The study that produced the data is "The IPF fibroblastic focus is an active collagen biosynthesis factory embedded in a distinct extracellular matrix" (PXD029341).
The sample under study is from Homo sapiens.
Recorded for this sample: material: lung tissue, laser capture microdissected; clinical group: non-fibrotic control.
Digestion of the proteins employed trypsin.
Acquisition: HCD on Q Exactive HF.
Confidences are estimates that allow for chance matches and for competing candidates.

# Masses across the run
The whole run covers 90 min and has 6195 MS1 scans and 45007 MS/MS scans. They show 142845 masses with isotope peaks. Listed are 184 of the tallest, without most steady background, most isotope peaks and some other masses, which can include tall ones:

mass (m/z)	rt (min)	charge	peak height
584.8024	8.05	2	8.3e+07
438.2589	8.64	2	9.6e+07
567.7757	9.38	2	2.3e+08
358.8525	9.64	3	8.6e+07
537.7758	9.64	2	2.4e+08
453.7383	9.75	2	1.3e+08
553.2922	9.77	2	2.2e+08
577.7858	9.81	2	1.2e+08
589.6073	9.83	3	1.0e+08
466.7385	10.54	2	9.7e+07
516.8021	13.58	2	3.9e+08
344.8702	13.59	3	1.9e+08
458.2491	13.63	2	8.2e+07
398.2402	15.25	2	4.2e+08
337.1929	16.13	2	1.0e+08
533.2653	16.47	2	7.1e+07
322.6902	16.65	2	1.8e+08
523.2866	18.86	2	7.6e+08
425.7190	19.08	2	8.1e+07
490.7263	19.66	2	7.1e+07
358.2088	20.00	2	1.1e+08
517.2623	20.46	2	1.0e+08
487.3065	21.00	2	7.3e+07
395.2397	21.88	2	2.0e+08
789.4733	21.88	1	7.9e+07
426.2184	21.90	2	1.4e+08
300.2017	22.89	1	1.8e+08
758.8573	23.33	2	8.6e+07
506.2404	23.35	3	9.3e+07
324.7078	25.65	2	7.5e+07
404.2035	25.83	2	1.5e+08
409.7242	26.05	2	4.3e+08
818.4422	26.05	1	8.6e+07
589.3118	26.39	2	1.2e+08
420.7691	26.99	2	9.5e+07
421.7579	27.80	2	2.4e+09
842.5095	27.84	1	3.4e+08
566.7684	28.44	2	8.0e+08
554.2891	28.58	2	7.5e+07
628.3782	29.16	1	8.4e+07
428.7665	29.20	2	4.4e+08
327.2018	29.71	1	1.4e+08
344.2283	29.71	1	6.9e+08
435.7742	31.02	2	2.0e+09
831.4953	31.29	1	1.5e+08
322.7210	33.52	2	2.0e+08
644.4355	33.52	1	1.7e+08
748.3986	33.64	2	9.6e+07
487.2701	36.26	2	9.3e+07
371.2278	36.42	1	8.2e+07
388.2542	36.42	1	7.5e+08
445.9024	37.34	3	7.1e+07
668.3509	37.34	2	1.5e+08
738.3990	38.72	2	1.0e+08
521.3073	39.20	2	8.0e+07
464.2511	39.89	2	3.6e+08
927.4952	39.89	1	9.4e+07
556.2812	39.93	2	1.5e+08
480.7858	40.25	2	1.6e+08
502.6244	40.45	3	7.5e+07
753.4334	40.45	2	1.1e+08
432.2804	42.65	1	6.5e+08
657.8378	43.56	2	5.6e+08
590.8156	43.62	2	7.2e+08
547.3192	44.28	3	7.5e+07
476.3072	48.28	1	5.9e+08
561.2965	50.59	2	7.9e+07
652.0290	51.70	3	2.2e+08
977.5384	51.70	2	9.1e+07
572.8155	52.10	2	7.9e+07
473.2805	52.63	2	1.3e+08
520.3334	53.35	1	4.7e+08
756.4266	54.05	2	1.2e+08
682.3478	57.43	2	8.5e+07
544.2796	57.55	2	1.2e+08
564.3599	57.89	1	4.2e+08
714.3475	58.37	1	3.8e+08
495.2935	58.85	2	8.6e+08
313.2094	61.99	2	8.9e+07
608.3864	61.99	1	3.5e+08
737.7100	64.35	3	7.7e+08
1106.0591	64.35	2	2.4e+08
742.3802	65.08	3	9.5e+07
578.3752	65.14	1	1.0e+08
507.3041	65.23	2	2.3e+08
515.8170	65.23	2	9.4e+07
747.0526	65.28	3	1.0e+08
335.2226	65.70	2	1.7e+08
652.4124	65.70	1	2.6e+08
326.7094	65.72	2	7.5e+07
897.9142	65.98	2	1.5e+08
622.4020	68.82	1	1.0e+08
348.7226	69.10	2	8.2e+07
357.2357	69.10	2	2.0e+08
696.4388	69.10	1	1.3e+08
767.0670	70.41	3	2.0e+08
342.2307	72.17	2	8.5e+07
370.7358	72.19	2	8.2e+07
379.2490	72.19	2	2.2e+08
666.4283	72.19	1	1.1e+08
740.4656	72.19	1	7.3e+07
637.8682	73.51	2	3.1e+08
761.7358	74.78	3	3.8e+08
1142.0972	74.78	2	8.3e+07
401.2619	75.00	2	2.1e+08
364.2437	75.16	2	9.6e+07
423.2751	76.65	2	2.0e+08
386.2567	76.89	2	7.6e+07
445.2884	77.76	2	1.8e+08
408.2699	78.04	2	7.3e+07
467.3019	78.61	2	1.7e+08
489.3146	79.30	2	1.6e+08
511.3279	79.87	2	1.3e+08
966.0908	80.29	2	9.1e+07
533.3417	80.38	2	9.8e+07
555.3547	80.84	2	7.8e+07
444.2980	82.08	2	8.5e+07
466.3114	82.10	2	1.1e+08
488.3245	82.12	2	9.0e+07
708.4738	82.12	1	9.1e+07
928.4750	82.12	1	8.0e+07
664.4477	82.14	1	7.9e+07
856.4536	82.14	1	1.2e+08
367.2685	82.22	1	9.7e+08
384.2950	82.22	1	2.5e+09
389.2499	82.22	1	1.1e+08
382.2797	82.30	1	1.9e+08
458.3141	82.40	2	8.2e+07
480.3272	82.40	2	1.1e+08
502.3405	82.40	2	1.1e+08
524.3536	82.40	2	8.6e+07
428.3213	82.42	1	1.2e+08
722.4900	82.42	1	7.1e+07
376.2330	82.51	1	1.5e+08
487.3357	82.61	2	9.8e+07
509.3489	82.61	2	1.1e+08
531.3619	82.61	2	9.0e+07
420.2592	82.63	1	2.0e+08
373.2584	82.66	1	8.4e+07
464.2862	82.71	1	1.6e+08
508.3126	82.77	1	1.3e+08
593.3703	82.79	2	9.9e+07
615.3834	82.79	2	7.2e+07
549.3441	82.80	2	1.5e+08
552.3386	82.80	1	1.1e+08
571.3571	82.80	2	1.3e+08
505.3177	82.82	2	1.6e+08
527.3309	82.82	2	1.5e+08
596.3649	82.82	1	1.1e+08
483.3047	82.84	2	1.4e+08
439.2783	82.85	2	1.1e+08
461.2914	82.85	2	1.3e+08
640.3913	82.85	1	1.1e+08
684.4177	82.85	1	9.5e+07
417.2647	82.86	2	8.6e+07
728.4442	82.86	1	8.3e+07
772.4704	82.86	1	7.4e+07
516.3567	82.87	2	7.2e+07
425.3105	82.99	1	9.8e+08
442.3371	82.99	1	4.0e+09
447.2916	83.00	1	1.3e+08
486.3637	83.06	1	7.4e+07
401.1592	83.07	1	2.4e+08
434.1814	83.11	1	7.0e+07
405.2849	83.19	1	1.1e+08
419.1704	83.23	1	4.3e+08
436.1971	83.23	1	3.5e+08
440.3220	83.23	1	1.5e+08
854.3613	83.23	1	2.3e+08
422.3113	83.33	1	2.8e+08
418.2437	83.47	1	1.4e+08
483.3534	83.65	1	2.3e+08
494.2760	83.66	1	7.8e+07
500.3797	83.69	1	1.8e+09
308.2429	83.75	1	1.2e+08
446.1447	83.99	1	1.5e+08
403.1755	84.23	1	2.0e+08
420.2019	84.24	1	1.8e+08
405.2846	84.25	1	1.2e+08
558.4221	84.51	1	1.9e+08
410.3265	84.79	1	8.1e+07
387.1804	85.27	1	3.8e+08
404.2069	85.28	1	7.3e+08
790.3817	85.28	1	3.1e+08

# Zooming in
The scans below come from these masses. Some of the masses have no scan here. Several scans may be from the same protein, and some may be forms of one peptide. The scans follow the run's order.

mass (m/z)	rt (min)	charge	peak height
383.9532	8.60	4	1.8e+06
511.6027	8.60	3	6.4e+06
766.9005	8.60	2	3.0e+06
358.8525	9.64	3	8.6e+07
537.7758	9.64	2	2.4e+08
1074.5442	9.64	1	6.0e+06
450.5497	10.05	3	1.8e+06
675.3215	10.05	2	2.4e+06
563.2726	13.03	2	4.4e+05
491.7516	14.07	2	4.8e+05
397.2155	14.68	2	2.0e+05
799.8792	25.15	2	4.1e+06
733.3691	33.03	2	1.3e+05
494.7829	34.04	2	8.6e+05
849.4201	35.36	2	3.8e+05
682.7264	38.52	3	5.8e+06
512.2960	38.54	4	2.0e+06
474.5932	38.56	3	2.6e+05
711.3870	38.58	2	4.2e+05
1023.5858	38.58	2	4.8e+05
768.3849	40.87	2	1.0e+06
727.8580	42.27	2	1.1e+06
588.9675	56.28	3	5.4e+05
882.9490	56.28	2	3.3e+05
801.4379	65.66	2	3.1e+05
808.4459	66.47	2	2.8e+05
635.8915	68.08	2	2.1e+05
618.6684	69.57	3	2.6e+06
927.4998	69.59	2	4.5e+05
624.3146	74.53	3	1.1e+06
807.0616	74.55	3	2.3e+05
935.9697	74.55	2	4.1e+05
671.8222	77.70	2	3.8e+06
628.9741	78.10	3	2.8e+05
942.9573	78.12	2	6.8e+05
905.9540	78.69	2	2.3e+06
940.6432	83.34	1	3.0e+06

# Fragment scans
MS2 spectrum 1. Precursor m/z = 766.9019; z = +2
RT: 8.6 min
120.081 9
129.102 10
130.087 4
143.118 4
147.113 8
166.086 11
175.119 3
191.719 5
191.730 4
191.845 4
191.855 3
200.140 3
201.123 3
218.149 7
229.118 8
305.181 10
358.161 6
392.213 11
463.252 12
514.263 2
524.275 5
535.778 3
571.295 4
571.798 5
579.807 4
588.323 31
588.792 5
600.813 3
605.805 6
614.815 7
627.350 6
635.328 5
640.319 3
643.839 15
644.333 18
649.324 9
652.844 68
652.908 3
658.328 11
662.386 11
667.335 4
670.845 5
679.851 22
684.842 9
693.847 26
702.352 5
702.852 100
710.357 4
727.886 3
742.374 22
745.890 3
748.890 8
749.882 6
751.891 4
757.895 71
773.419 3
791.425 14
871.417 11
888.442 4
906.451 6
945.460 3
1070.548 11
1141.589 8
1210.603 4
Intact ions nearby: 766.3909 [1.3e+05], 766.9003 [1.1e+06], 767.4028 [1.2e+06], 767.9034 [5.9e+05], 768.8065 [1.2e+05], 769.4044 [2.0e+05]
Best hit: LDELRDEGK[Methyl]ASSAK [fairly confident, 85%]
Protein: Albumin (ALB, P02768)
Fragment matches: 147.113: y1+, 218.149: y2+, 305.181: y3+, 392.213: y4+, 463.252: y5+, 662.386: y7+, 791.425: y8+, 906.451: y9+, 588.323: y11++, 652.844: y12++, 710.357: y13++, 229.118: b2+, 358.161: b3+, 627.350: b5+, 742.374: b6+, 871.417: b7+, 1070.548: b9+, 535.778: b9++, 1141.589: b10+, 571.295: b10++, 614.815: b11++, 658.328: b12++, 693.847: b13++, 129.102: y1-H2O+, 130.087: y1-NH3+, 200.140: y2-H2O+, 773.419: y8-H2O+, 888.442: y9-H2O+, 579.807: y11-NH3++, 643.839: y12-H2O++, 644.333: y12-NH3++, 1210.603: b11-H2O+, 605.805: b11-H2O++, 649.324: b12-H2O++, 684.842: b13-H2O++, 201.123: a2+, 757.895: parent-H2O++, 514.263: internal-DELR, 571.798: b10++ M+1

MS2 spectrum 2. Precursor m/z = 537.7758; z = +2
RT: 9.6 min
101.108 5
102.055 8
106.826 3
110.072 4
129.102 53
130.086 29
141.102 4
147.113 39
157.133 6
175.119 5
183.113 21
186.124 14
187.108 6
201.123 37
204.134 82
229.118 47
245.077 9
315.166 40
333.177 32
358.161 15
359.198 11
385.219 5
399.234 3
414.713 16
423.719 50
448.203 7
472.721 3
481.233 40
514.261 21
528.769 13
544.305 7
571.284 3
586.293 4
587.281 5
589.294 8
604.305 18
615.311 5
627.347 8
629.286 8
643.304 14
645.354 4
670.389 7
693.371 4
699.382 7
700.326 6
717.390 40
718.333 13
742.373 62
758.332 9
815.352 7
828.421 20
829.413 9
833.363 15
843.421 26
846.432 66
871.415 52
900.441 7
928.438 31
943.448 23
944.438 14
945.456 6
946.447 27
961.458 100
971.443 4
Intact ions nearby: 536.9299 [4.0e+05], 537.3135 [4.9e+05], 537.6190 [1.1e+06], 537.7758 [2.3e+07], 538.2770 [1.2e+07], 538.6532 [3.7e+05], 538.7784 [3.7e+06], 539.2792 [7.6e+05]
Relative to scan 1, the neutral mass is about 458.25 Da lighter. Recurring here: that scan's b2+, b3+, b5+, b6+, b7+ and y1+. Shifted by that mass, divided by the ion's charge: scan 1's y7+ to 204.134 (y2+ here), y8+ to 333.177 (y3+ here), y9+ to 448.203 (y4+ here), y11++ to 359.198 (y6++ here), y12++ to 423.719 (y7++ here).
Best hit: LDELRDEGK [confident, 99%]
Protein: Albumin (ALB, P02768)
Fragment matches: 147.113: y1+, 204.134: y2+, 333.177: y3+, 448.203: y4+, 604.305: y5+, 717.390: y6+, 359.198: y6++, 846.432: y7+, 423.719: y7++, 961.458: y8+, 481.233: y8++, 229.118: b2+, 358.161: b3+, 627.347: b5+, 742.373: b6+, 871.415: b7+, 928.438: b8+, 129.102: y1-H2O+, 130.086: y1-NH3+, 186.124: y2-H2O+, 187.108: y2-NH3+, 315.166: y3-H2O+, 586.293: y5-H2O+, 587.281: y5-NH3+, 699.382: y6-H2O+, 828.421: y7-H2O+, 414.713: y7-H2O++, 943.448: y8-H2O+, 944.438: y8-NH3+, 472.721: y8-NH3++, 201.123: a2+, 843.421: a7+, 900.441: a8+, 528.769: parent-H2O++, 245.077: internal-DE, 385.219: internal-LRD, 399.234: internal-ELR, 514.261: internal-DELR, 101.108: K immonium, 102.055: E immonium

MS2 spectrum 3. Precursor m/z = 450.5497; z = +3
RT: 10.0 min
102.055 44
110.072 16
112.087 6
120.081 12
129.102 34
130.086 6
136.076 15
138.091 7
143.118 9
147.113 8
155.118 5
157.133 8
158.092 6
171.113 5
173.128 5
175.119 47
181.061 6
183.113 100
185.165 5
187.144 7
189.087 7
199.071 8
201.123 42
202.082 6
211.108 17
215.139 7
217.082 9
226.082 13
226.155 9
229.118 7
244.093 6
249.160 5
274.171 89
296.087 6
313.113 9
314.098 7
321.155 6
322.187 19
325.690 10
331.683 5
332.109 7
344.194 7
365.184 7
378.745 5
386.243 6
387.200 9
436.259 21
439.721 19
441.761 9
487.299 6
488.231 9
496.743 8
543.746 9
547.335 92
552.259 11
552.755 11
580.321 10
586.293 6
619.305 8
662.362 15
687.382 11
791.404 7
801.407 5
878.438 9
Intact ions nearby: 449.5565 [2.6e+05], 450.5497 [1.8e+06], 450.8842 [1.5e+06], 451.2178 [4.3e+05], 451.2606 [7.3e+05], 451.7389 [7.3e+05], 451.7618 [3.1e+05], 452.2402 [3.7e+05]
Best hit: EVENSEDPKFR [confident, 99%]
Protein: Vinculin (VCL, P18206)
Fragment matches: 175.119: y1+, 322.187: y2+, 547.335: y4+, 274.171: y4++, 662.362: y5+, 331.683: y5++, 791.404: y6+, 878.438: y7+, 439.721: y7++, 496.743: y8++, 229.118: b2+, 158.092: y1-NH3+, 387.200: y6-H2O++, 488.231: y8-NH3++, 552.259: y9-H2O++, 552.755: y9-NH3++, 211.108: b2-H2O+, 102.055: a1+, 201.123: a2+, 189.087: internal-SE-CO, 199.071: internal-SE-H2O, 202.082: internal-NS, 217.082: internal-SE, 226.082: internal-EN-H2O, 226.155: internal-PK, 244.093: internal-EN, 314.098: internal-SED-H2O, 332.109: internal-SED, 112.087: R-NH3 immonium, 120.081: F immonium

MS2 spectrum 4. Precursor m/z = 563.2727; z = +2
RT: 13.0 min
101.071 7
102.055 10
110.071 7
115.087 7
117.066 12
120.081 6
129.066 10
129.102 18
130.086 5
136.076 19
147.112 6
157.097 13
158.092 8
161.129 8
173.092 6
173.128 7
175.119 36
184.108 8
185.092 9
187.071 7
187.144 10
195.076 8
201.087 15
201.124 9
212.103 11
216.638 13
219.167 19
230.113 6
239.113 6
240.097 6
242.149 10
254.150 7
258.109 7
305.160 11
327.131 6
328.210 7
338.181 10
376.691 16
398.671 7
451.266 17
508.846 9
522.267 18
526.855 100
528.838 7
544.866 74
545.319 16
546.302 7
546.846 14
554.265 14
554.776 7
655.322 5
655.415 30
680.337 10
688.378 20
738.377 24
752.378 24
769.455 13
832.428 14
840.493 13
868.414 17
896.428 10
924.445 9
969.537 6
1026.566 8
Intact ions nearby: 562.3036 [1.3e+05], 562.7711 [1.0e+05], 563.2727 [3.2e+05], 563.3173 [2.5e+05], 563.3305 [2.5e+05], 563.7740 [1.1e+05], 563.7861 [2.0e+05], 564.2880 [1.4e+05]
Best hit: QTGSPGM[Oxidation]IYR [confident, 99%]
Protein: Isoform 2 of Voltage-gated potassium channel subunit beta-2 (KCNAB2, Q13303-2)
Fragment matches: 175.119: y1+, 338.181: y2+, 451.266: y3+, 655.322: y5+, 752.378: y6+, 376.691: y6++, 896.428: y8+, 230.113: b2+, 158.092: y1-NH3+, 688.378: y6-CH4SO+, 832.428: y8-CH4SO+, 212.103: b2-H2O+, 101.071: a1+, 554.265: parent-H2O++, 136.076: Y immonium

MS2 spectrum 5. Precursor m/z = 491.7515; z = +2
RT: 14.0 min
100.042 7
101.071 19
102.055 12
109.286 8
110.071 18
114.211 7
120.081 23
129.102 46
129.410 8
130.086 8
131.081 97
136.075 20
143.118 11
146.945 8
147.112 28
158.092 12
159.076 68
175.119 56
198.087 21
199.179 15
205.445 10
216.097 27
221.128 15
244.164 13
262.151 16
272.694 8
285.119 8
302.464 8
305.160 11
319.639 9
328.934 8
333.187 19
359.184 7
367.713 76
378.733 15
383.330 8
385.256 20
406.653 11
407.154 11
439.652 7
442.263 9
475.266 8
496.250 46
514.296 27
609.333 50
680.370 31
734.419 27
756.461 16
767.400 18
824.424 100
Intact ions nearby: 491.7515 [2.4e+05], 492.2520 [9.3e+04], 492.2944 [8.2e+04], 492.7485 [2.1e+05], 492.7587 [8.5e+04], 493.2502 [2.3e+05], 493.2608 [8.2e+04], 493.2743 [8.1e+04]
Best hit: SAGSALYASR [confident, 99%]
Protein: Mannose-1-phosphate guanylyltransferase regulatory subunit alpha (GMPPA, Q96IJ6)
Fragment matches: 175.119: y1+, 262.151: y2+, 333.187: y3+, 496.250: y4+, 609.333: y5+, 680.370: y6+, 767.400: y7+, 824.424: y8+, 159.076: b2+, 216.097: b3+, 158.092: y1-NH3+, 198.087: b3-H2O+, 285.119: b4-H2O+, 131.081: a2+, 136.075: Y immonium

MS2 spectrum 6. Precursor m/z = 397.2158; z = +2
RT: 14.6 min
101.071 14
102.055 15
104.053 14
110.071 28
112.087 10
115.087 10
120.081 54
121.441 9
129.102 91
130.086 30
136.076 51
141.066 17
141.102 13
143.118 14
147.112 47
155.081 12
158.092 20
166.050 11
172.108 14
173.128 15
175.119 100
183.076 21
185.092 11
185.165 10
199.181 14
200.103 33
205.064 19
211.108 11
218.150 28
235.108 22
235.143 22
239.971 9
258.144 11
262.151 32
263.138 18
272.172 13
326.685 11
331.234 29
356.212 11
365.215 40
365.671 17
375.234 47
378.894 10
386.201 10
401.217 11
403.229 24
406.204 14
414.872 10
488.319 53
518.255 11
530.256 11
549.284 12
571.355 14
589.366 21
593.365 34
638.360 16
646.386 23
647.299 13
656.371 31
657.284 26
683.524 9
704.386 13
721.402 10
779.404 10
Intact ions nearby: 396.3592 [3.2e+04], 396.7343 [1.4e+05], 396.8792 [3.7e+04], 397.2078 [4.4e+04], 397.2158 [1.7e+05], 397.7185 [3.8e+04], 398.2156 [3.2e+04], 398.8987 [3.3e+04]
Best hit: M[Oxidation]GTLLSR [confident, 99%]
Protein: Tyrosine--tRNA ligase, mitochondrial (YARS2, Q9Y2Z4)
Fragment matches: 175.119: y1+, 262.151: y2+, 375.234: y3+, 488.319: y4+, 589.366: y5+, 646.386: y6+, 205.064: b2+, 158.092: y1-NH3+, 571.355: y5-H2O+, 141.066: b2-CH4SO+, 365.215: parent-CH4SO++, 104.053: M immonium, 112.087: R-NH3 immonium

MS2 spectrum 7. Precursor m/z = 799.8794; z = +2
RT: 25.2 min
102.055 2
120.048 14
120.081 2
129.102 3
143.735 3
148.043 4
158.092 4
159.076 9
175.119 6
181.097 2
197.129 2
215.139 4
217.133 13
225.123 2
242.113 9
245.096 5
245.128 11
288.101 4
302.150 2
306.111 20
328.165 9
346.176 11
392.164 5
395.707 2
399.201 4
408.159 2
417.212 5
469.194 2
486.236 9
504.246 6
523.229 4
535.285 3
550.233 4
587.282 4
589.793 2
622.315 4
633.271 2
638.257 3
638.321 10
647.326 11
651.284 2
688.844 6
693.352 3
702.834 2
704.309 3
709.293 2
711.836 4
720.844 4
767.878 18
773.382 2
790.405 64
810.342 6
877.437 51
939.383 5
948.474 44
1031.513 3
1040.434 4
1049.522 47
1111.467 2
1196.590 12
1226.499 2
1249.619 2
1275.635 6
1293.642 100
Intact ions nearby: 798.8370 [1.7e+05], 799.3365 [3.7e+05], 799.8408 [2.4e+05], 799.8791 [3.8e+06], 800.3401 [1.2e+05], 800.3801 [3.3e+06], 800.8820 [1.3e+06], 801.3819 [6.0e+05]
Best hit: SAM[Oxidation]PFTASPASSTTAR [confident, 99%]
Protein: PDZ and LIM domain protein 1 (PDLIM1, O00151)
Fragment matches: 175.119: y1+, 535.285: y5+, 622.315: y6+, 693.352: y7+, 790.405: y8+, 395.707: y8++, 877.437: y9+, 948.474: y10+, 1049.522: y11+, 1196.590: y12+, 1293.642: y13+, 647.326: y13++, 720.844: y14++, 159.076: b2+, 306.111: b3+, 550.233: b5+, 651.284: b6+, 158.092: y1-NH3+, 773.382: y8-NH3+, 1031.513: y11-H2O+, 589.793: y12-H2O++, 1275.635: y13-H2O+, 638.321: y13-H2O++, 688.844: y14-CH4SO++, 711.836: y14-H2O++, 242.113: b3-CH4SO+, 288.101: b3-H2O+, 486.236: b5-CH4SO+, 587.282: b6-CH4SO+, 633.271: b6-H2O+, 704.309: b7-H2O+, 767.878: parent-CH4SO++, 217.133: internal-PF-CO, 245.096: internal-M[Oxidation]P, 245.128: internal-PF, 328.165: internal-PFT-H2O, 346.176: internal-PFT, 392.164: internal-M[Oxidation]PF, 417.212: internal-PFTA, 504.246: internal-PFTAS, 120.081: F immonium

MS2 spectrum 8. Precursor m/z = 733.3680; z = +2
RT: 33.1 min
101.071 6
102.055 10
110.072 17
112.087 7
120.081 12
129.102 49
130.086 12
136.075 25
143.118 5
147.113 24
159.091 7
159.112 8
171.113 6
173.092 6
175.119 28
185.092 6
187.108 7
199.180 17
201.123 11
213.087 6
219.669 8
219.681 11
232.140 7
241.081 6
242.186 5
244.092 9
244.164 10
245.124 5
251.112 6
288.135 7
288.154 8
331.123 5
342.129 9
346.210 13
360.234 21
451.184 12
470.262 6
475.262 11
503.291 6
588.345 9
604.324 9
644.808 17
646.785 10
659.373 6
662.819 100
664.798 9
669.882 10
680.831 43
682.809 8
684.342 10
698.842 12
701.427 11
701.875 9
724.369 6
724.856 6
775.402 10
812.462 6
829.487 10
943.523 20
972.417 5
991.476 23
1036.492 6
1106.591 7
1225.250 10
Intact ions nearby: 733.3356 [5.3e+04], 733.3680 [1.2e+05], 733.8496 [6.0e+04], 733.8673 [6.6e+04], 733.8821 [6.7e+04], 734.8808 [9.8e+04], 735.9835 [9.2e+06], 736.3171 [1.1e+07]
Best hit: EETYNQLLDKGR [confident, 99%]
Protein: Microtubule-actin cross-linking factor 1, isoforms 1/2/3/4/5 (MACF1, Q9UPN3)
Fragment matches: 175.119: y1+, 232.140: y2+, 360.234: y3+, 475.262: y4+, 588.345: y5+, 701.427: y6+, 829.487: y7+, 943.523: y8+, 1106.591: y9+, 604.324: y10++, 991.476: b8+, 812.462: y7-NH3+, 241.081: b2-H2O+, 342.129: b3-H2O+, 102.055: a1+, 724.856: parent-NH3++, 470.262: internal-QLLD, 101.071: Q immonium, 112.087: R-NH3 immonium, 136.075: Y immonium

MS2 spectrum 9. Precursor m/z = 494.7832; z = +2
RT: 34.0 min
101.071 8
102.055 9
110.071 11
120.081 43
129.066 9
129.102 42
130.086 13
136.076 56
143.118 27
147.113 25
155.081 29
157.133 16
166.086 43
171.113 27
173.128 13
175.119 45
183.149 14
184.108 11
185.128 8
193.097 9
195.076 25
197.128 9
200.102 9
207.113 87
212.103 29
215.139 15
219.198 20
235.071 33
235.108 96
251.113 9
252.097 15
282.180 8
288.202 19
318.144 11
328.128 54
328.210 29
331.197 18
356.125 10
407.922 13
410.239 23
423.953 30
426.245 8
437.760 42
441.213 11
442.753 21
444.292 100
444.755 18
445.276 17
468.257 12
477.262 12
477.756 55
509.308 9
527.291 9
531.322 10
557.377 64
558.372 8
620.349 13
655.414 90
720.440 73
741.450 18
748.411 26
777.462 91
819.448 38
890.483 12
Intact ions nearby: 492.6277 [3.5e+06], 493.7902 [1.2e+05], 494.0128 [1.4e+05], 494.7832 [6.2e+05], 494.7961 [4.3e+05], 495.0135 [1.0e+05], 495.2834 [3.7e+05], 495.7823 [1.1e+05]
Best hit: NPGYIK[Formyl]LR [fairly confident, 90%]
Protein: Prohibitin-2 (PHB2, Q99623)
Fragment matches: 175.119: y1+, 288.202: y2+, 444.292: y3+, 557.377: y4+, 720.440: y5+, 777.462: y6+, 437.760: y7++, 212.103: b2+, 195.076: b2-NH3+, 251.113: b3-H2O+, 252.097: b3-NH3+, 184.108: a2+, 318.144: internal-PGY, 136.076: Y immonium

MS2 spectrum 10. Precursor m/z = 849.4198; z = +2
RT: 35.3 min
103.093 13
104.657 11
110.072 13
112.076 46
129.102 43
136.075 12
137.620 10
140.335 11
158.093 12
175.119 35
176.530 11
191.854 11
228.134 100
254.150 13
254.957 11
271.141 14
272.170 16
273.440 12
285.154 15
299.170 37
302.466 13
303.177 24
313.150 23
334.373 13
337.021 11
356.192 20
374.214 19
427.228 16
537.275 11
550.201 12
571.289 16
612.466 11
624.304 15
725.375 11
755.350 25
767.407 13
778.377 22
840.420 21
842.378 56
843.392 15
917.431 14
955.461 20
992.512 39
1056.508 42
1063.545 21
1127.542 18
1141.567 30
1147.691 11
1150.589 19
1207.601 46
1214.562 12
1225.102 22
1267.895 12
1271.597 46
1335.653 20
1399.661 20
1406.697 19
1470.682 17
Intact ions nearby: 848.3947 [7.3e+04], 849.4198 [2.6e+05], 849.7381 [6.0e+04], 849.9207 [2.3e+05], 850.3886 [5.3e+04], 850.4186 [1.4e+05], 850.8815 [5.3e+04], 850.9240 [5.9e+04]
Best hit: AK[Formyl]AGAGSATLSM[Oxidation]AYAGAR [tentative, 50%] / [Formyl]-AKAGAGSATLSM[Oxidation]AYAGAR [tentative, 40%]
Too few site-determining ions to place the modification firmly.
Protein: Malate dehydrogenase, mitochondrial (MDH2, P40926)
Fragment matches, taking the likeliest candidate: 175.119: y1+, 303.177: y3+, 374.214: y4+, 537.275: y5+, 755.350: y7+, 842.378: y8+, 955.461: y9+, 1056.508: y10+, 1127.542: y11+, 1271.597: y13+, 1399.661: y15+, 1470.682: y16+, 228.134: b2+, 299.170: b3+, 356.192: b4+, 427.228: b5+, 571.289: b7+, 158.093: y1-NH3+, 778.377: y8-CH4SO+, 992.512: y10-CH4SO+, 1063.545: y11-CH4SO+, 1207.601: y13-CH4SO+, 1335.653: y15-CH4SO+, 1406.697: y16-CH4SO+, 624.304: b8-H2O+, 840.420: parent-H2O++, 285.154: internal-K[Formyl]AG, 136.075: Y immonium

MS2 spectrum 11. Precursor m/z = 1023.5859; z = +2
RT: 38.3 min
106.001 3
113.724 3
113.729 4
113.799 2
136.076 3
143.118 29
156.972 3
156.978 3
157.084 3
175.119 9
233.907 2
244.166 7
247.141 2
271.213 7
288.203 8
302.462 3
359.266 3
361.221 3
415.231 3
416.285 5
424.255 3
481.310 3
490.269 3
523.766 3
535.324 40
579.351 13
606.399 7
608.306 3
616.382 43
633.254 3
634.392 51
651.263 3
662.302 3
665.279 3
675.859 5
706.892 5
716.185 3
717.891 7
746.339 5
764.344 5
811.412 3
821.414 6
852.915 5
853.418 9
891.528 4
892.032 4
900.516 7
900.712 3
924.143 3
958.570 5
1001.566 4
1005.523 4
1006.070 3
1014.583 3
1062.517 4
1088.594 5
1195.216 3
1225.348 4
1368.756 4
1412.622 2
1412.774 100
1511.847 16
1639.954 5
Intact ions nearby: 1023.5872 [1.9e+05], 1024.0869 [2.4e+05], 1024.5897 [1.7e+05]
Best hit: YTK[Methyl]KVPQVSTPTLVEVSR [leaning, 80%] / YTKK[Methyl]VPQVSTPTLVEVSR [doubtful, 5%]
Too few site-determining ions to place the modification firmly.
Protein: Albumin (ALB, P02768)
Fragment matches, taking the likeliest candidate: 175.119: y1+, 361.221: y3+, 900.516: y8+, 1001.566: y9+, 1088.594: y10+, 1412.774: y13+, 706.892: y13++, 1511.847: y14+, 1639.954: y15+, 891.528: y16++, 535.324: b4+, 634.392: b5+, 958.570: b8+, 616.382: b5-H2O+, 606.399: a5+, 1014.583: parent-H2O++, 244.166: internal-TK[Methyl], 271.213: internal-K[Methyl]K, 424.255: internal-VPQV, 136.076: Y immonium, 892.032: y16++ M+1

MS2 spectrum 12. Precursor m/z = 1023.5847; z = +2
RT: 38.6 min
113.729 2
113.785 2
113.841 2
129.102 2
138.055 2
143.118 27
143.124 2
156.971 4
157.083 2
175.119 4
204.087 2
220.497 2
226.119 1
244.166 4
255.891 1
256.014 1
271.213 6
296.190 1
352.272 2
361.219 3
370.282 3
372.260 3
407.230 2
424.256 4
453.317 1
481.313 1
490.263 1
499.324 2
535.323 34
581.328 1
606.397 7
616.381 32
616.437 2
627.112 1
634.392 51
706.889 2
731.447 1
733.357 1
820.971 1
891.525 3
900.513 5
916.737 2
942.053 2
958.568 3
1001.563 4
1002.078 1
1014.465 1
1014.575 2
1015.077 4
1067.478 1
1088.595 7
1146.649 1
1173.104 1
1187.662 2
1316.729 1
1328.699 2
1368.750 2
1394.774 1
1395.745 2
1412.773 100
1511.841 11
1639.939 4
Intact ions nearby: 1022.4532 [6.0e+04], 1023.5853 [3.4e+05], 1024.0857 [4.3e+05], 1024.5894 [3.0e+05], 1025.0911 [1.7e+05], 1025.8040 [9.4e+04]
Best hit: YTK[Methyl]KVPQVSTPTLVEVSR [fairly confident, 90%]
Protein: Albumin (ALB, P02768)
Fragment matches: 175.119: y1+, 361.219: y3+, 490.263: y4+, 900.513: y8+, 1001.563: y9+, 1088.595: y10+, 1187.662: y11+, 1412.773: y13+, 706.889: y13++, 1511.841: y14+, 1639.939: y15+, 891.525: y16++, 942.053: y17++, 407.230: b3+, 535.323: b4+, 634.392: b5+, 731.447: b6+, 958.568: b8+, 1146.649: b10+, 1394.774: y13-H2O+, 1395.745: y13-NH3+, 616.381: b5-H2O+, 606.397: a5+, 1014.575: parent-H2O++, 1015.077: parent-NH3++, 226.119: internal-PQ, 244.166: internal-TK[Methyl], 271.213: internal-K[Methyl]K, 370.282: internal-K[Methyl]KV, 372.260: internal-TK[Methyl]K, 424.256: internal-VPQV

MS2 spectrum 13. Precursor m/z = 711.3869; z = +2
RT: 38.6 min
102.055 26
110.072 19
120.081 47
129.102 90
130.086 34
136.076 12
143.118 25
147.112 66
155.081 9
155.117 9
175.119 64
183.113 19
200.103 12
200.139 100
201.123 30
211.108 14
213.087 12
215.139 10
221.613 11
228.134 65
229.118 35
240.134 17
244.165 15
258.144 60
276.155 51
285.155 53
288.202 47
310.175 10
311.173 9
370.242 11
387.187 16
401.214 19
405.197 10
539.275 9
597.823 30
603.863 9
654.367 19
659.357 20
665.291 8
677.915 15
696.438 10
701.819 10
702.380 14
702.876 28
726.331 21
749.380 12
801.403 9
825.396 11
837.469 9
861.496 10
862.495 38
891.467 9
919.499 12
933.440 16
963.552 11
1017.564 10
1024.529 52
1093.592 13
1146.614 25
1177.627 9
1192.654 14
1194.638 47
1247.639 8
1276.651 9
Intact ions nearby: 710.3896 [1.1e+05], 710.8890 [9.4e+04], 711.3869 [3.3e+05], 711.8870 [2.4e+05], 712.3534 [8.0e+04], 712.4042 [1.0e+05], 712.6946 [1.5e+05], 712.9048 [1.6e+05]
Best hit: NLGIGK[Methyl]VSSFEEK [fairly confident, 90%]
Protein: Malate dehydrogenase, mitochondrial (MDH2, P40926)
Fragment matches: 147.112: y1+, 276.155: y2+, 405.197: y3+, 726.331: y6+, 825.396: y7+, 1024.529: y9+, 1194.638: y11+, 597.823: y11++, 654.367: y12++, 228.134: b2+, 285.155: b3+, 696.438: b7+, 1017.564: b10+, 1146.614: b11+, 129.102: y1-H2O+, 130.086: y1-NH3+, 258.144: y2-H2O+, 387.187: y3-H2O+, 211.108: b2-NH3+, 200.139: a2+, 702.380: parent-H2O++, 702.876: parent-NH3++, 370.242: internal-GIGK[Methyl], 102.055: E immonium, 120.081: F immonium

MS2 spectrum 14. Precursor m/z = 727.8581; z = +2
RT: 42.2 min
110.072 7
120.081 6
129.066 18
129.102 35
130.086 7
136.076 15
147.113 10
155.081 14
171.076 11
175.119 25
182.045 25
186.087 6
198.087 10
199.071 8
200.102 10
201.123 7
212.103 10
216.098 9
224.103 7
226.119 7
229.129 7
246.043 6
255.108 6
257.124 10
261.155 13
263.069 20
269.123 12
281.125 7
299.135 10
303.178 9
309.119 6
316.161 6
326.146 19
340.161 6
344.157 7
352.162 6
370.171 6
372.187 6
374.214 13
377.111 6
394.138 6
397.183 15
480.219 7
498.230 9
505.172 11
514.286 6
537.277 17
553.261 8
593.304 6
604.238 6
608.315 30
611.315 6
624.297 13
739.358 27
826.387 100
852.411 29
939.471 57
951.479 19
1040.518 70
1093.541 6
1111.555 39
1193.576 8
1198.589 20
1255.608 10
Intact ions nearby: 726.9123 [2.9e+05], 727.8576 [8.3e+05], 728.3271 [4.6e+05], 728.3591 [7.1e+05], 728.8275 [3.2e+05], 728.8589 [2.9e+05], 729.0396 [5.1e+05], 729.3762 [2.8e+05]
Best hit: AGAGSATLSMAYAGAR [confident, 99%]
Protein: Malate dehydrogenase, mitochondrial (MDH2, P40926)
Fragment matches: 175.119: y1+, 303.178: y3+, 374.214: y4+, 537.277: y5+, 608.315: y6+, 739.358: y7+, 826.387: y8+, 939.471: y9+, 1040.518: y10+, 1111.555: y11+, 1198.589: y12+, 1255.608: y13+, 129.066: b2+, 200.102: b3+, 257.124: b4+, 344.157: b5+, 229.129: y2-NH3+, 1093.541: y11-H2O+, 326.146: b5-H2O+, 397.183: b6-H2O+, 498.230: b7-H2O+, 611.315: b8-H2O+, 316.161: a5+, 186.087: internal-GAG, 198.087: internal-AGS-H2O, 201.123: internal-LS, 216.098: internal-AGS, 136.076: Y immonium
Likely co-fragmented peptide: DM[Oxidation]NQVLDAYENK, charge 2, m/z 728.33; its peaks: 147.113: y1+, 261.155: y2+, 263.069: b2+, 377.111: b3+, 505.172: b4+, 553.261: y4+, 604.238: b5+, 624.297: y5+, 852.411: y7+, 951.479: y8+, 1193.576: y10+

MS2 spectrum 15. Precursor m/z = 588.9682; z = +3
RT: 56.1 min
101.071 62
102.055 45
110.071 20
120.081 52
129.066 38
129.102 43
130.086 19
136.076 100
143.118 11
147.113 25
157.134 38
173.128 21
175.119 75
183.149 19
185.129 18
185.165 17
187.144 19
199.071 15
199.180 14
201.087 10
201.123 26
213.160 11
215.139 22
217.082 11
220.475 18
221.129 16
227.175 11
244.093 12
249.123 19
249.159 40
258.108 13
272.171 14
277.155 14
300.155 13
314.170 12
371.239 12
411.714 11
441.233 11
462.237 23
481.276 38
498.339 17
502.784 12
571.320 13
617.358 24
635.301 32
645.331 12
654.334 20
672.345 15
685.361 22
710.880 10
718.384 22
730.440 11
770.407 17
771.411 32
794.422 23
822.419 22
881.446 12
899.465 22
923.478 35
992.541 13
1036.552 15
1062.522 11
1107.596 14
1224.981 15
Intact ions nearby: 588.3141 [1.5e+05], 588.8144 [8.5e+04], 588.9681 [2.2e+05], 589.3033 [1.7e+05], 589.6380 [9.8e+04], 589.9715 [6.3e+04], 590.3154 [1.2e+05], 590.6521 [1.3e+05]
Best hit: GAESLEAALTHNAEVPR [confident, 99%]
Protein: Arf-GAP with coiled-coil, ANK repeat and PH domain-containing protein 1 (ACAP1, Q15027)
Fragment matches: 175.119: y1+, 272.171: y2+, 371.239: y3+, 571.320: y5+, 685.361: y6+, 822.419: y7+, 411.714: y7++, 462.237: y8++, 1036.552: y9+, 1107.596: y10+, 654.334: y12++, 710.880: y13++, 129.066: b2+, 258.108: b3+, 277.155: y5-H2O++, 645.331: y12-H2O++, 1062.522: b11-H2O+, 101.071: a2+, 300.155: internal-AEV, 314.170: internal-LEA, 102.055: E immonium, 110.071: H immonium

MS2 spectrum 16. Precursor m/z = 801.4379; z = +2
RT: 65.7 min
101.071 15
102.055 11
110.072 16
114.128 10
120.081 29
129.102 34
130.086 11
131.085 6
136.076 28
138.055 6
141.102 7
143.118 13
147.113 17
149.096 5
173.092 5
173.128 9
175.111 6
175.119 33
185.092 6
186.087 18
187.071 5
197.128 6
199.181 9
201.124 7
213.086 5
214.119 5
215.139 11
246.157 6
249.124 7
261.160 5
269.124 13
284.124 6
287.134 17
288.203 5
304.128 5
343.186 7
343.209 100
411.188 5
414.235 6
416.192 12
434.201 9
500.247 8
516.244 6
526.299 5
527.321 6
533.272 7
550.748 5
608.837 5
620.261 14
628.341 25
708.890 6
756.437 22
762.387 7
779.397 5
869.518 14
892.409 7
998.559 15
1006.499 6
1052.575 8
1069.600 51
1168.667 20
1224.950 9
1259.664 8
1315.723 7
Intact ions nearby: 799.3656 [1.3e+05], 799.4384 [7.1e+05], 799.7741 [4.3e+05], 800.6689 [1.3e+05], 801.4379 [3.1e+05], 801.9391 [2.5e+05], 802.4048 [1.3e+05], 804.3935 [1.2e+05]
Best hit: ANTFVAELKGLDPAR [confident, 99%]
Protein: Malate dehydrogenase, mitochondrial (MDH2, P40926)
Fragment matches: 175.119: y1+, 246.157: y2+, 343.209: y3+, 628.341: y6+, 756.437: y7+, 869.518: y8+, 998.559: y9+, 1069.600: y10+, 1168.667: y11+, 708.890: y13++, 186.087: b2+, 287.134: b3+, 434.201: b4+, 533.272: b5+, 1259.664: b12+, 1052.575: y10-NH3+, 526.299: y10-H2O++, 269.124: b3-H2O+, 416.192: b4-H2O+, 516.244: b5-NH3+, 185.092: internal-DP-CO, 213.086: internal-DP, 249.124: internal-TF, 284.124: internal-DPA, 414.235: internal-KGLD, 102.055: E immonium, 120.081: F immonium

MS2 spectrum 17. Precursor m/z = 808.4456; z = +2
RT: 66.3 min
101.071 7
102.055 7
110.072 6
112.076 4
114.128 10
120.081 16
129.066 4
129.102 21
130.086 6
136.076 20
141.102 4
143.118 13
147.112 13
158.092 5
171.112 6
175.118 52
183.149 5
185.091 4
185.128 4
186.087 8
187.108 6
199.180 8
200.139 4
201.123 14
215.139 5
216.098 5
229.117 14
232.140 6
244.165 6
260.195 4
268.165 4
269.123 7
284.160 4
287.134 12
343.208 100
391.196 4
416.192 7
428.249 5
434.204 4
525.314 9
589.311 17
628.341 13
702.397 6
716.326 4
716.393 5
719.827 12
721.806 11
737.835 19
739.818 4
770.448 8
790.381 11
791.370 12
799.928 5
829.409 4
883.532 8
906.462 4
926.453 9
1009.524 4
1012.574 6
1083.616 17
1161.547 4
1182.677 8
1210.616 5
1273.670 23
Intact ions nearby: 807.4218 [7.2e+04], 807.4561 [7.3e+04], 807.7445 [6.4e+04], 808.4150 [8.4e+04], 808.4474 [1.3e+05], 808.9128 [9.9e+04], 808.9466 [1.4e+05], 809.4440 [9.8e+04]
Relative to scan 16, the neutral mass is about 14.02 Da heavier. Shared peaks include scan 16's b2+, b3+, b4+, y1+, y3+ and y6+. Moved by the same mass: scan 16's b12+ to 1273.670, y7+ to 770.448, y8+ to 883.532, y9+ to 1012.574, y10+ to 1083.616.
Best hit: ANTFVAELK[Methyl]GLDPAR [fairly confident, 90%]
Protein: Malate dehydrogenase, mitochondrial (MDH2, P40926)
Fragment matches: 175.118: y1+, 343.208: y3+, 628.341: y6+, 770.448: y7+, 883.532: y8+, 1012.574: y9+, 1083.616: y10+, 1182.677: y11+, 186.087: b2+, 287.134: b3+, 434.204: b4+, 1273.670: b12+, 269.123: b3-H2O+, 416.192: b4-H2O+, 716.326: b7-NH3+, 829.409: b8-NH3+, 158.092: a2+, 799.928: parent-NH3++, 143.118: internal-VA-CO, 171.112: internal-VA, 200.139: internal-K[Methyl]G, 201.123: internal-LD-CO, 216.098: internal-NT, 229.117: internal-LD, 428.249: internal-K[Methyl]GLD, 102.055: E immonium, 120.081: F immonium

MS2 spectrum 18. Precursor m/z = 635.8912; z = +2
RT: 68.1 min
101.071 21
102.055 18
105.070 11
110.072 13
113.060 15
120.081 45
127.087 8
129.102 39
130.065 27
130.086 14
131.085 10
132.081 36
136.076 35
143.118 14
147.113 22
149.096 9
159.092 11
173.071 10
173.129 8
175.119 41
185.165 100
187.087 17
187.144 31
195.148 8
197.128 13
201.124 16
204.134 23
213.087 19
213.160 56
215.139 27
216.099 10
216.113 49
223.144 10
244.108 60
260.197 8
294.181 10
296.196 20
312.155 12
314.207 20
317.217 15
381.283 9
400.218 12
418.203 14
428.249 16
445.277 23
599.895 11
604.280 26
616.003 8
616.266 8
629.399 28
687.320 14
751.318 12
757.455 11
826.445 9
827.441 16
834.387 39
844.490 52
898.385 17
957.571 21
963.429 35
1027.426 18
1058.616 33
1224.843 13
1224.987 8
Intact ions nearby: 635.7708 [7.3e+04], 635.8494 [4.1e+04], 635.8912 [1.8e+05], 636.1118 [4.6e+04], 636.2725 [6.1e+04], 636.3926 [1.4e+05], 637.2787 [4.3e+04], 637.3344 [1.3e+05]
Best hit: VLTLSQAIQLGK [confident, 99%]
Protein: Microtubule-actin cross-linking factor 1, isoforms 1/2/3/4/5 (MACF1, Q9UPN3)
Fragment matches: 147.113: y1+, 204.134: y2+, 317.217: y3+, 445.277: y4+, 629.399: y6+, 757.455: y7+, 844.490: y8+, 957.571: y9+, 1058.616: y10+, 213.160: b2+, 314.207: b3+, 129.102: y1-H2O+, 130.086: y1-NH3+, 428.249: y4-NH3+, 195.148: b2-H2O+, 296.196: b3-H2O+, 185.165: a2+, 400.218: internal-LSQA, 101.071: Q immonium

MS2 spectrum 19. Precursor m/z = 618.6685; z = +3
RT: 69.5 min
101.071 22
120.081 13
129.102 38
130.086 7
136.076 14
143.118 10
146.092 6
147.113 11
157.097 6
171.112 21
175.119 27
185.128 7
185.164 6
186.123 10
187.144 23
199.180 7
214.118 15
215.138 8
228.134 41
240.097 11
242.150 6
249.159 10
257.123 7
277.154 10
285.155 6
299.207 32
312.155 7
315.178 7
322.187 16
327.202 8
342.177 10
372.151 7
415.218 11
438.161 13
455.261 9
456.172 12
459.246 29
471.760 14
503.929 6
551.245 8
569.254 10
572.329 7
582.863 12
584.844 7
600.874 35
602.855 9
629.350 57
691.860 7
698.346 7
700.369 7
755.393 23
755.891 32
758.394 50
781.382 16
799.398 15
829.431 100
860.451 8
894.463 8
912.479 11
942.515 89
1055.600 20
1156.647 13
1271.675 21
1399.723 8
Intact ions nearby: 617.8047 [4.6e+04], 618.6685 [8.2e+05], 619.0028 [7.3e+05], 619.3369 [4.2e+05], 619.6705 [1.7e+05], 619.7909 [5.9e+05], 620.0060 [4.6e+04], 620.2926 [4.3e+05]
Best hit: IGGVQQDTILAEGLHFR [confident, 99%]
Protein: Prohibitin-2 (PHB2, Q99623)
Fragment matches: 175.119: y1+, 322.187: y2+, 459.246: y3+, 572.329: y4+, 629.350: y5+, 315.178: y5++, 758.394: y6+, 829.431: y7+, 415.218: y7++, 942.515: y8+, 471.760: y8++, 1055.600: y9+, 1156.647: y10+, 1271.675: y11+, 1399.723: y12+, 700.369: y12++, 171.112: b2+, 228.134: b3+, 327.202: b4+, 455.261: b5+, 698.346: b7+, 799.398: b8+, 912.479: b9+, 691.860: y12-NH3++, 755.393: y13-H2O++, 755.891: y13-NH3++, 781.382: b8-H2O+, 894.463: b9-H2O+, 143.118: a2+, 299.207: a4+, 129.102: internal-GV-CO, 157.097: internal-GV, 185.128: internal-LA, 187.144: internal-TI-CO, 214.118: internal-GGV, 215.138: internal-TI, 257.123: internal-QQ, 285.155: internal-GVQ, 342.177: internal-GGVQ, 372.151: internal-QQD, 101.071: Q immonium, 120.081: F immonium

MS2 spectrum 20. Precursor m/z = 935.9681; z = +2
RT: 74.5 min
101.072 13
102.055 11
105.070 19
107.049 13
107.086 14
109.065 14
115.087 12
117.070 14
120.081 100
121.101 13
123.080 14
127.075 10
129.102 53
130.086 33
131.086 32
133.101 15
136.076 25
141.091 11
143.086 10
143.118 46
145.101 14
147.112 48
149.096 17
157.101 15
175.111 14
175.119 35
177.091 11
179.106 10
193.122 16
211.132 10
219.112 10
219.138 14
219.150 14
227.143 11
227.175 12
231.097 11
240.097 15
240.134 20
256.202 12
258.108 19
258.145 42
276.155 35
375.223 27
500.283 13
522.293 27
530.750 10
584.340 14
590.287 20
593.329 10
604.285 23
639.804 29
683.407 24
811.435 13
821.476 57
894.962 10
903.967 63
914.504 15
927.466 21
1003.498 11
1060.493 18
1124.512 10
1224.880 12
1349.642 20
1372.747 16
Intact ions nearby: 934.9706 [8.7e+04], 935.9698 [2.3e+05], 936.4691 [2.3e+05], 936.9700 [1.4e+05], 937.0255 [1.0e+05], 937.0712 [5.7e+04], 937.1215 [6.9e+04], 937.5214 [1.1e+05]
Best hit: EQLK[Methyl]AVM[Oxidation]DDFAAFVEK [fairly confident, 85%]
Protein: Albumin (ALB, P02768)
Fragment matches: 147.112: y1+, 276.155: y2+, 375.223: y3+, 522.293: y4+, 593.329: y5+, 811.435: y7+, 258.108: b2+, 584.340: b5+, 683.407: b6+, 1060.493: b9+, 530.750: b9++, 604.285: b10++, 639.804: b11++, 1349.642: b12+, 129.102: y1-H2O+, 130.086: y1-NH3+, 258.145: y2-H2O+, 240.097: b2-H2O+, 102.055: a1+, 903.967: parent-CH4SO++, 219.112: internal-FA, 256.202: internal-LK[Methyl], 101.072: Q immonium, 120.081: F immonium

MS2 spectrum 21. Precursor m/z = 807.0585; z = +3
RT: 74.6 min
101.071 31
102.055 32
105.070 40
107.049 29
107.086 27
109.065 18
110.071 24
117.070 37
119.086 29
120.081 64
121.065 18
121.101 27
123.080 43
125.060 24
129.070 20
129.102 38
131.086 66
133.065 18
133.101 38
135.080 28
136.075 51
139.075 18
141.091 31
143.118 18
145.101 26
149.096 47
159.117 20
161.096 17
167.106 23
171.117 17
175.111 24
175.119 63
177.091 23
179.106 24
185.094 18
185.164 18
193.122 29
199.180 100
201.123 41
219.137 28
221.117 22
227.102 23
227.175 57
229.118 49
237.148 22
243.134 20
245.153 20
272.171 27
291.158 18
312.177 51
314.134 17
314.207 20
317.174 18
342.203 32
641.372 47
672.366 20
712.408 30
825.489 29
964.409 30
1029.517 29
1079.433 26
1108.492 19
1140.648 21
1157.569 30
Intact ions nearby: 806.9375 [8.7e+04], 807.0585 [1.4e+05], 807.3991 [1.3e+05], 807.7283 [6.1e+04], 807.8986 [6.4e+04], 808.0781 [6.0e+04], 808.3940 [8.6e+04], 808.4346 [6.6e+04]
Best hit: LISPELANM[Oxidation]IQIDSSEFSDHR isolated at M+1 [tentative, 55%] / LISP[Oxidation]ELANMIQIDSSEFSDHR isolated at M+1 [doubtful, 10%] / LISPELAN[Deamidated]M[Oxidation]IQIDSSEFSDHR [doubtful, 5%]
Protein: Microtubule-actin cross-linking factor 1, isoforms 1/2/3/4/5 (MACF1, Q9UPN3), if the peptide is right
Fragment matches, taking the likeliest candidate: 175.119: y1+, 312.177: y2+, 964.409: y8+, 1079.433: y9+, 227.175: b2+, 314.207: b3+, 199.180: a2+, 314.134: internal-SPE, 101.071: Q immonium, 102.055: E immonium, 110.071: H immonium, 120.081: F immonium

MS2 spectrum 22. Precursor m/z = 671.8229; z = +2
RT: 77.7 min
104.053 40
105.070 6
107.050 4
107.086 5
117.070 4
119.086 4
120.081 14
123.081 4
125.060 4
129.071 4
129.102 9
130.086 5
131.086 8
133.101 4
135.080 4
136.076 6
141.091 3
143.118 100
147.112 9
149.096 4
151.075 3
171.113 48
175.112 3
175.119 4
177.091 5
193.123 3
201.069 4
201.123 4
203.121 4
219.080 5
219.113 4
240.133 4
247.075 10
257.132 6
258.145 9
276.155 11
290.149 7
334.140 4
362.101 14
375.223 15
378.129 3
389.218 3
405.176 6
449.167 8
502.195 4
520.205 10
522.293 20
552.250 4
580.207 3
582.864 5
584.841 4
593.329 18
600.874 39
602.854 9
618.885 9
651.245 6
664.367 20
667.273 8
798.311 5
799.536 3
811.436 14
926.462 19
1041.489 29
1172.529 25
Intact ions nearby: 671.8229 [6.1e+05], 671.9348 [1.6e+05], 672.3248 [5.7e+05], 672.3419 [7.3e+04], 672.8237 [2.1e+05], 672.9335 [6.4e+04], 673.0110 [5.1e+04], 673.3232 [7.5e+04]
Against scan 20, the neutral mass is about 528.29 Da lighter. Shared peaks include scan 20's y1+, y2+, y3+, y4+, y5+ and y7+.
Best hit: AVMDDFAAFVEK [confident, 99%]
Protein: Albumin (ALB, P02768)
Fragment matches: 147.112: y1+, 276.155: y2+, 375.223: y3+, 522.293: y4+, 593.329: y5+, 664.367: y6+, 811.436: y7+, 926.462: y8+, 1041.489: y9+, 1172.529: y10+, 171.113: b2+, 129.102: y1-H2O+, 130.086: y1-NH3+, 258.145: y2-H2O+, 143.118: a2+, 219.080: internal-MD-CO, 219.113: internal-FA, 247.075: internal-MD, 290.149: internal-FAA, 334.140: internal-DFA, 362.101: internal-MDD, 378.129: internal-DDF, 389.218: internal-AAFV, 405.176: internal-DFAA, 449.167: internal-DDFA, 104.053: M immonium, 120.081: F immonium

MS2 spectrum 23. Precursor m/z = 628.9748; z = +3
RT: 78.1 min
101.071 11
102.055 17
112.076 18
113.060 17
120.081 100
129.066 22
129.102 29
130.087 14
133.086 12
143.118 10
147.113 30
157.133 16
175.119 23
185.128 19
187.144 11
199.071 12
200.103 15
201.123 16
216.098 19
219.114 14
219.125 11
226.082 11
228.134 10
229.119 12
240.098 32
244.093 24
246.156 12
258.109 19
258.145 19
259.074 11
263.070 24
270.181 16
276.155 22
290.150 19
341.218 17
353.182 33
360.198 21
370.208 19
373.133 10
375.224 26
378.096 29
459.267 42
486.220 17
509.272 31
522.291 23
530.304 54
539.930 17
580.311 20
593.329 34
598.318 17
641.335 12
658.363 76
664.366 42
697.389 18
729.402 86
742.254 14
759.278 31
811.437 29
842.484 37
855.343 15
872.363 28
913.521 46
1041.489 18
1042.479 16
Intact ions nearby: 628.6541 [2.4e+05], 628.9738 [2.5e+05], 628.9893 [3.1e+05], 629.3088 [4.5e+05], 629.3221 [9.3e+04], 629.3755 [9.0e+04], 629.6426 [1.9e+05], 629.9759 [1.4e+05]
Against scan 20, this peptide measures about 13.98 Da heavier. The peaks in common include scan 20's b2+, y1+, y2+, y3+, y4+, y5+ and y7+. Moved by the same mass: scan 20's b5+ to 598.318, b6+ to 697.389.
Best hit: EQLK[Formyl]AVM[Oxidation]DDFAAFVEK [fairly confident, 90%]
Protein: Albumin (ALB, P02768)
Fragment matches: 147.113: y1+, 276.155: y2+, 375.224: y3+, 522.291: y4+, 593.329: y5+, 664.366: y6+, 811.437: y7+, 1041.489: y9+, 258.109: b2+, 598.318: b5+, 697.389: b6+, 129.102: y1-H2O+, 130.087: y1-NH3+, 258.145: y2-H2O+, 240.098: b2-H2O+, 353.182: b3-H2O+, 509.272: b4-H2O+, 580.311: b5-H2O+, 102.055: a1+, 290.150: internal-FAA, 341.218: internal-LK[Formyl]A, 378.096: internal-M[Oxidation]DD, 101.071: Q immonium, 120.081: F immonium

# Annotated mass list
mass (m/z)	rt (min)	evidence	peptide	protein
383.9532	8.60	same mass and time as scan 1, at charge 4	LDELRDEGK[Methyl]ASSAK	ALB
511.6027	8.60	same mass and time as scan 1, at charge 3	LDELRDEGK[Methyl]ASSAK	ALB
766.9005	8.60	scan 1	LDELRDEGK[Methyl]ASSAK	ALB
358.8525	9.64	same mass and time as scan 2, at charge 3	LDELRDEGK	ALB
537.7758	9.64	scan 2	LDELRDEGK	ALB
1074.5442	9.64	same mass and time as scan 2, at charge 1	LDELRDEGK	ALB
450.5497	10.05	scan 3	EVENSEDPKFR	VCL
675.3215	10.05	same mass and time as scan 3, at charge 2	EVENSEDPKFR	VCL
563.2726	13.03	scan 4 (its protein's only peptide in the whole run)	QTGSPGM[Oxidation]IYR	KCNAB2 (rests on one peptide)
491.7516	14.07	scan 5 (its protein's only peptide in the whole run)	SAGSALYASR	GMPPA (rests on one peptide)
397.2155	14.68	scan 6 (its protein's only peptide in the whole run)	M[Oxidation]GTLLSR	YARS2 (rests on one peptide)
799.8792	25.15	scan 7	SAM[Oxidation]PFTASPASSTTAR	PDLIM1
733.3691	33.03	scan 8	EETYNQLLDKGR	MACF1
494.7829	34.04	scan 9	NPGYIK[Formyl]LR	PHB2
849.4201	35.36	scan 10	AK[Formyl]AGAGSATLSM[Oxidation]AYAGAR (site uncertain)	MDH2
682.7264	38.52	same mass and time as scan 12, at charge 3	YTK[Methyl]KVPQVSTPTLVEVSR	ALB
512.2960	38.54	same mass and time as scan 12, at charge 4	YTK[Methyl]KVPQVSTPTLVEVSR	ALB
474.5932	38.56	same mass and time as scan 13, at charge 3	NLGIGK[Methyl]VSSFEEK	MDH2
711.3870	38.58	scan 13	NLGIGK[Methyl]VSSFEEK	MDH2
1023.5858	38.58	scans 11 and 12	YTK[Methyl]KVPQVSTPTLVEVSR	ALB
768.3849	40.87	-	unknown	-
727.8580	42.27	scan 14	AGAGSATLSMAYAGAR	MDH2
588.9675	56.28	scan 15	GAESLEAALTHNAEVPR	ACAP1
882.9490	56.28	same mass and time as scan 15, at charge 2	GAESLEAALTHNAEVPR	ACAP1
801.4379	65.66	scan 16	ANTFVAELKGLDPAR	MDH2
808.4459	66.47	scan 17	ANTFVAELK[Methyl]GLDPAR	MDH2
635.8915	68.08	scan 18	VLTLSQAIQLGK	MACF1
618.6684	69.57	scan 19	IGGVQQDTILAEGLHFR	PHB2
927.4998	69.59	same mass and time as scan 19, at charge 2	IGGVQQDTILAEGLHFR	PHB2
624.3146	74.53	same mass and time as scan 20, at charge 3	EQLK[Methyl]AVM[Oxidation]DDFAAFVEK	ALB
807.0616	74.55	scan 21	LISPELANM[Oxidation]IQIDSSEFSDHR isolated at M+1 (uncertain)	MACF1, if the peptide is right
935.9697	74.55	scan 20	EQLK[Methyl]AVM[Oxidation]DDFAAFVEK	ALB
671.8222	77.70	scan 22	AVMDDFAAFVEK	ALB
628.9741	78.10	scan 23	EQLK[Formyl]AVM[Oxidation]DDFAAFVEK	ALB
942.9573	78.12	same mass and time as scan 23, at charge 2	EQLK[Formyl]AVM[Oxidation]DDFAAFVEK	ALB
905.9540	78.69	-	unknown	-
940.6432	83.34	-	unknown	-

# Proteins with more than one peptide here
- Scans 1, 2, 11, 12, 20, 22 and 23: 5 peptides of Albumin (ALB, P02768). These scans cover residues 206-219, 435-452 and 566-581 of its 609 residues.
- Scans 8 and 18: 2 peptides of Microtubule-actin cross-linking factor 1, isoforms 1/2/3/4/5 (MACF1, Q9UPN3). These scans cover residues 2668-2679 and 6386-6397 of its 7388 residues. Scan 21 may belong here too.
- Scans 9 and 19: 2 peptides of Prohibitin-2 (PHB2, Q99623). These scans cover residues 55-71 and 245-252 of its 299 residues.
- Scans 10, 13, 14, 16 and 17: 4 peptides of Malate dehydrogenase, mitochondrial (MDH2, P40926). These scans cover residues 177-191, 240-257 and 302-314 of its 338 residues.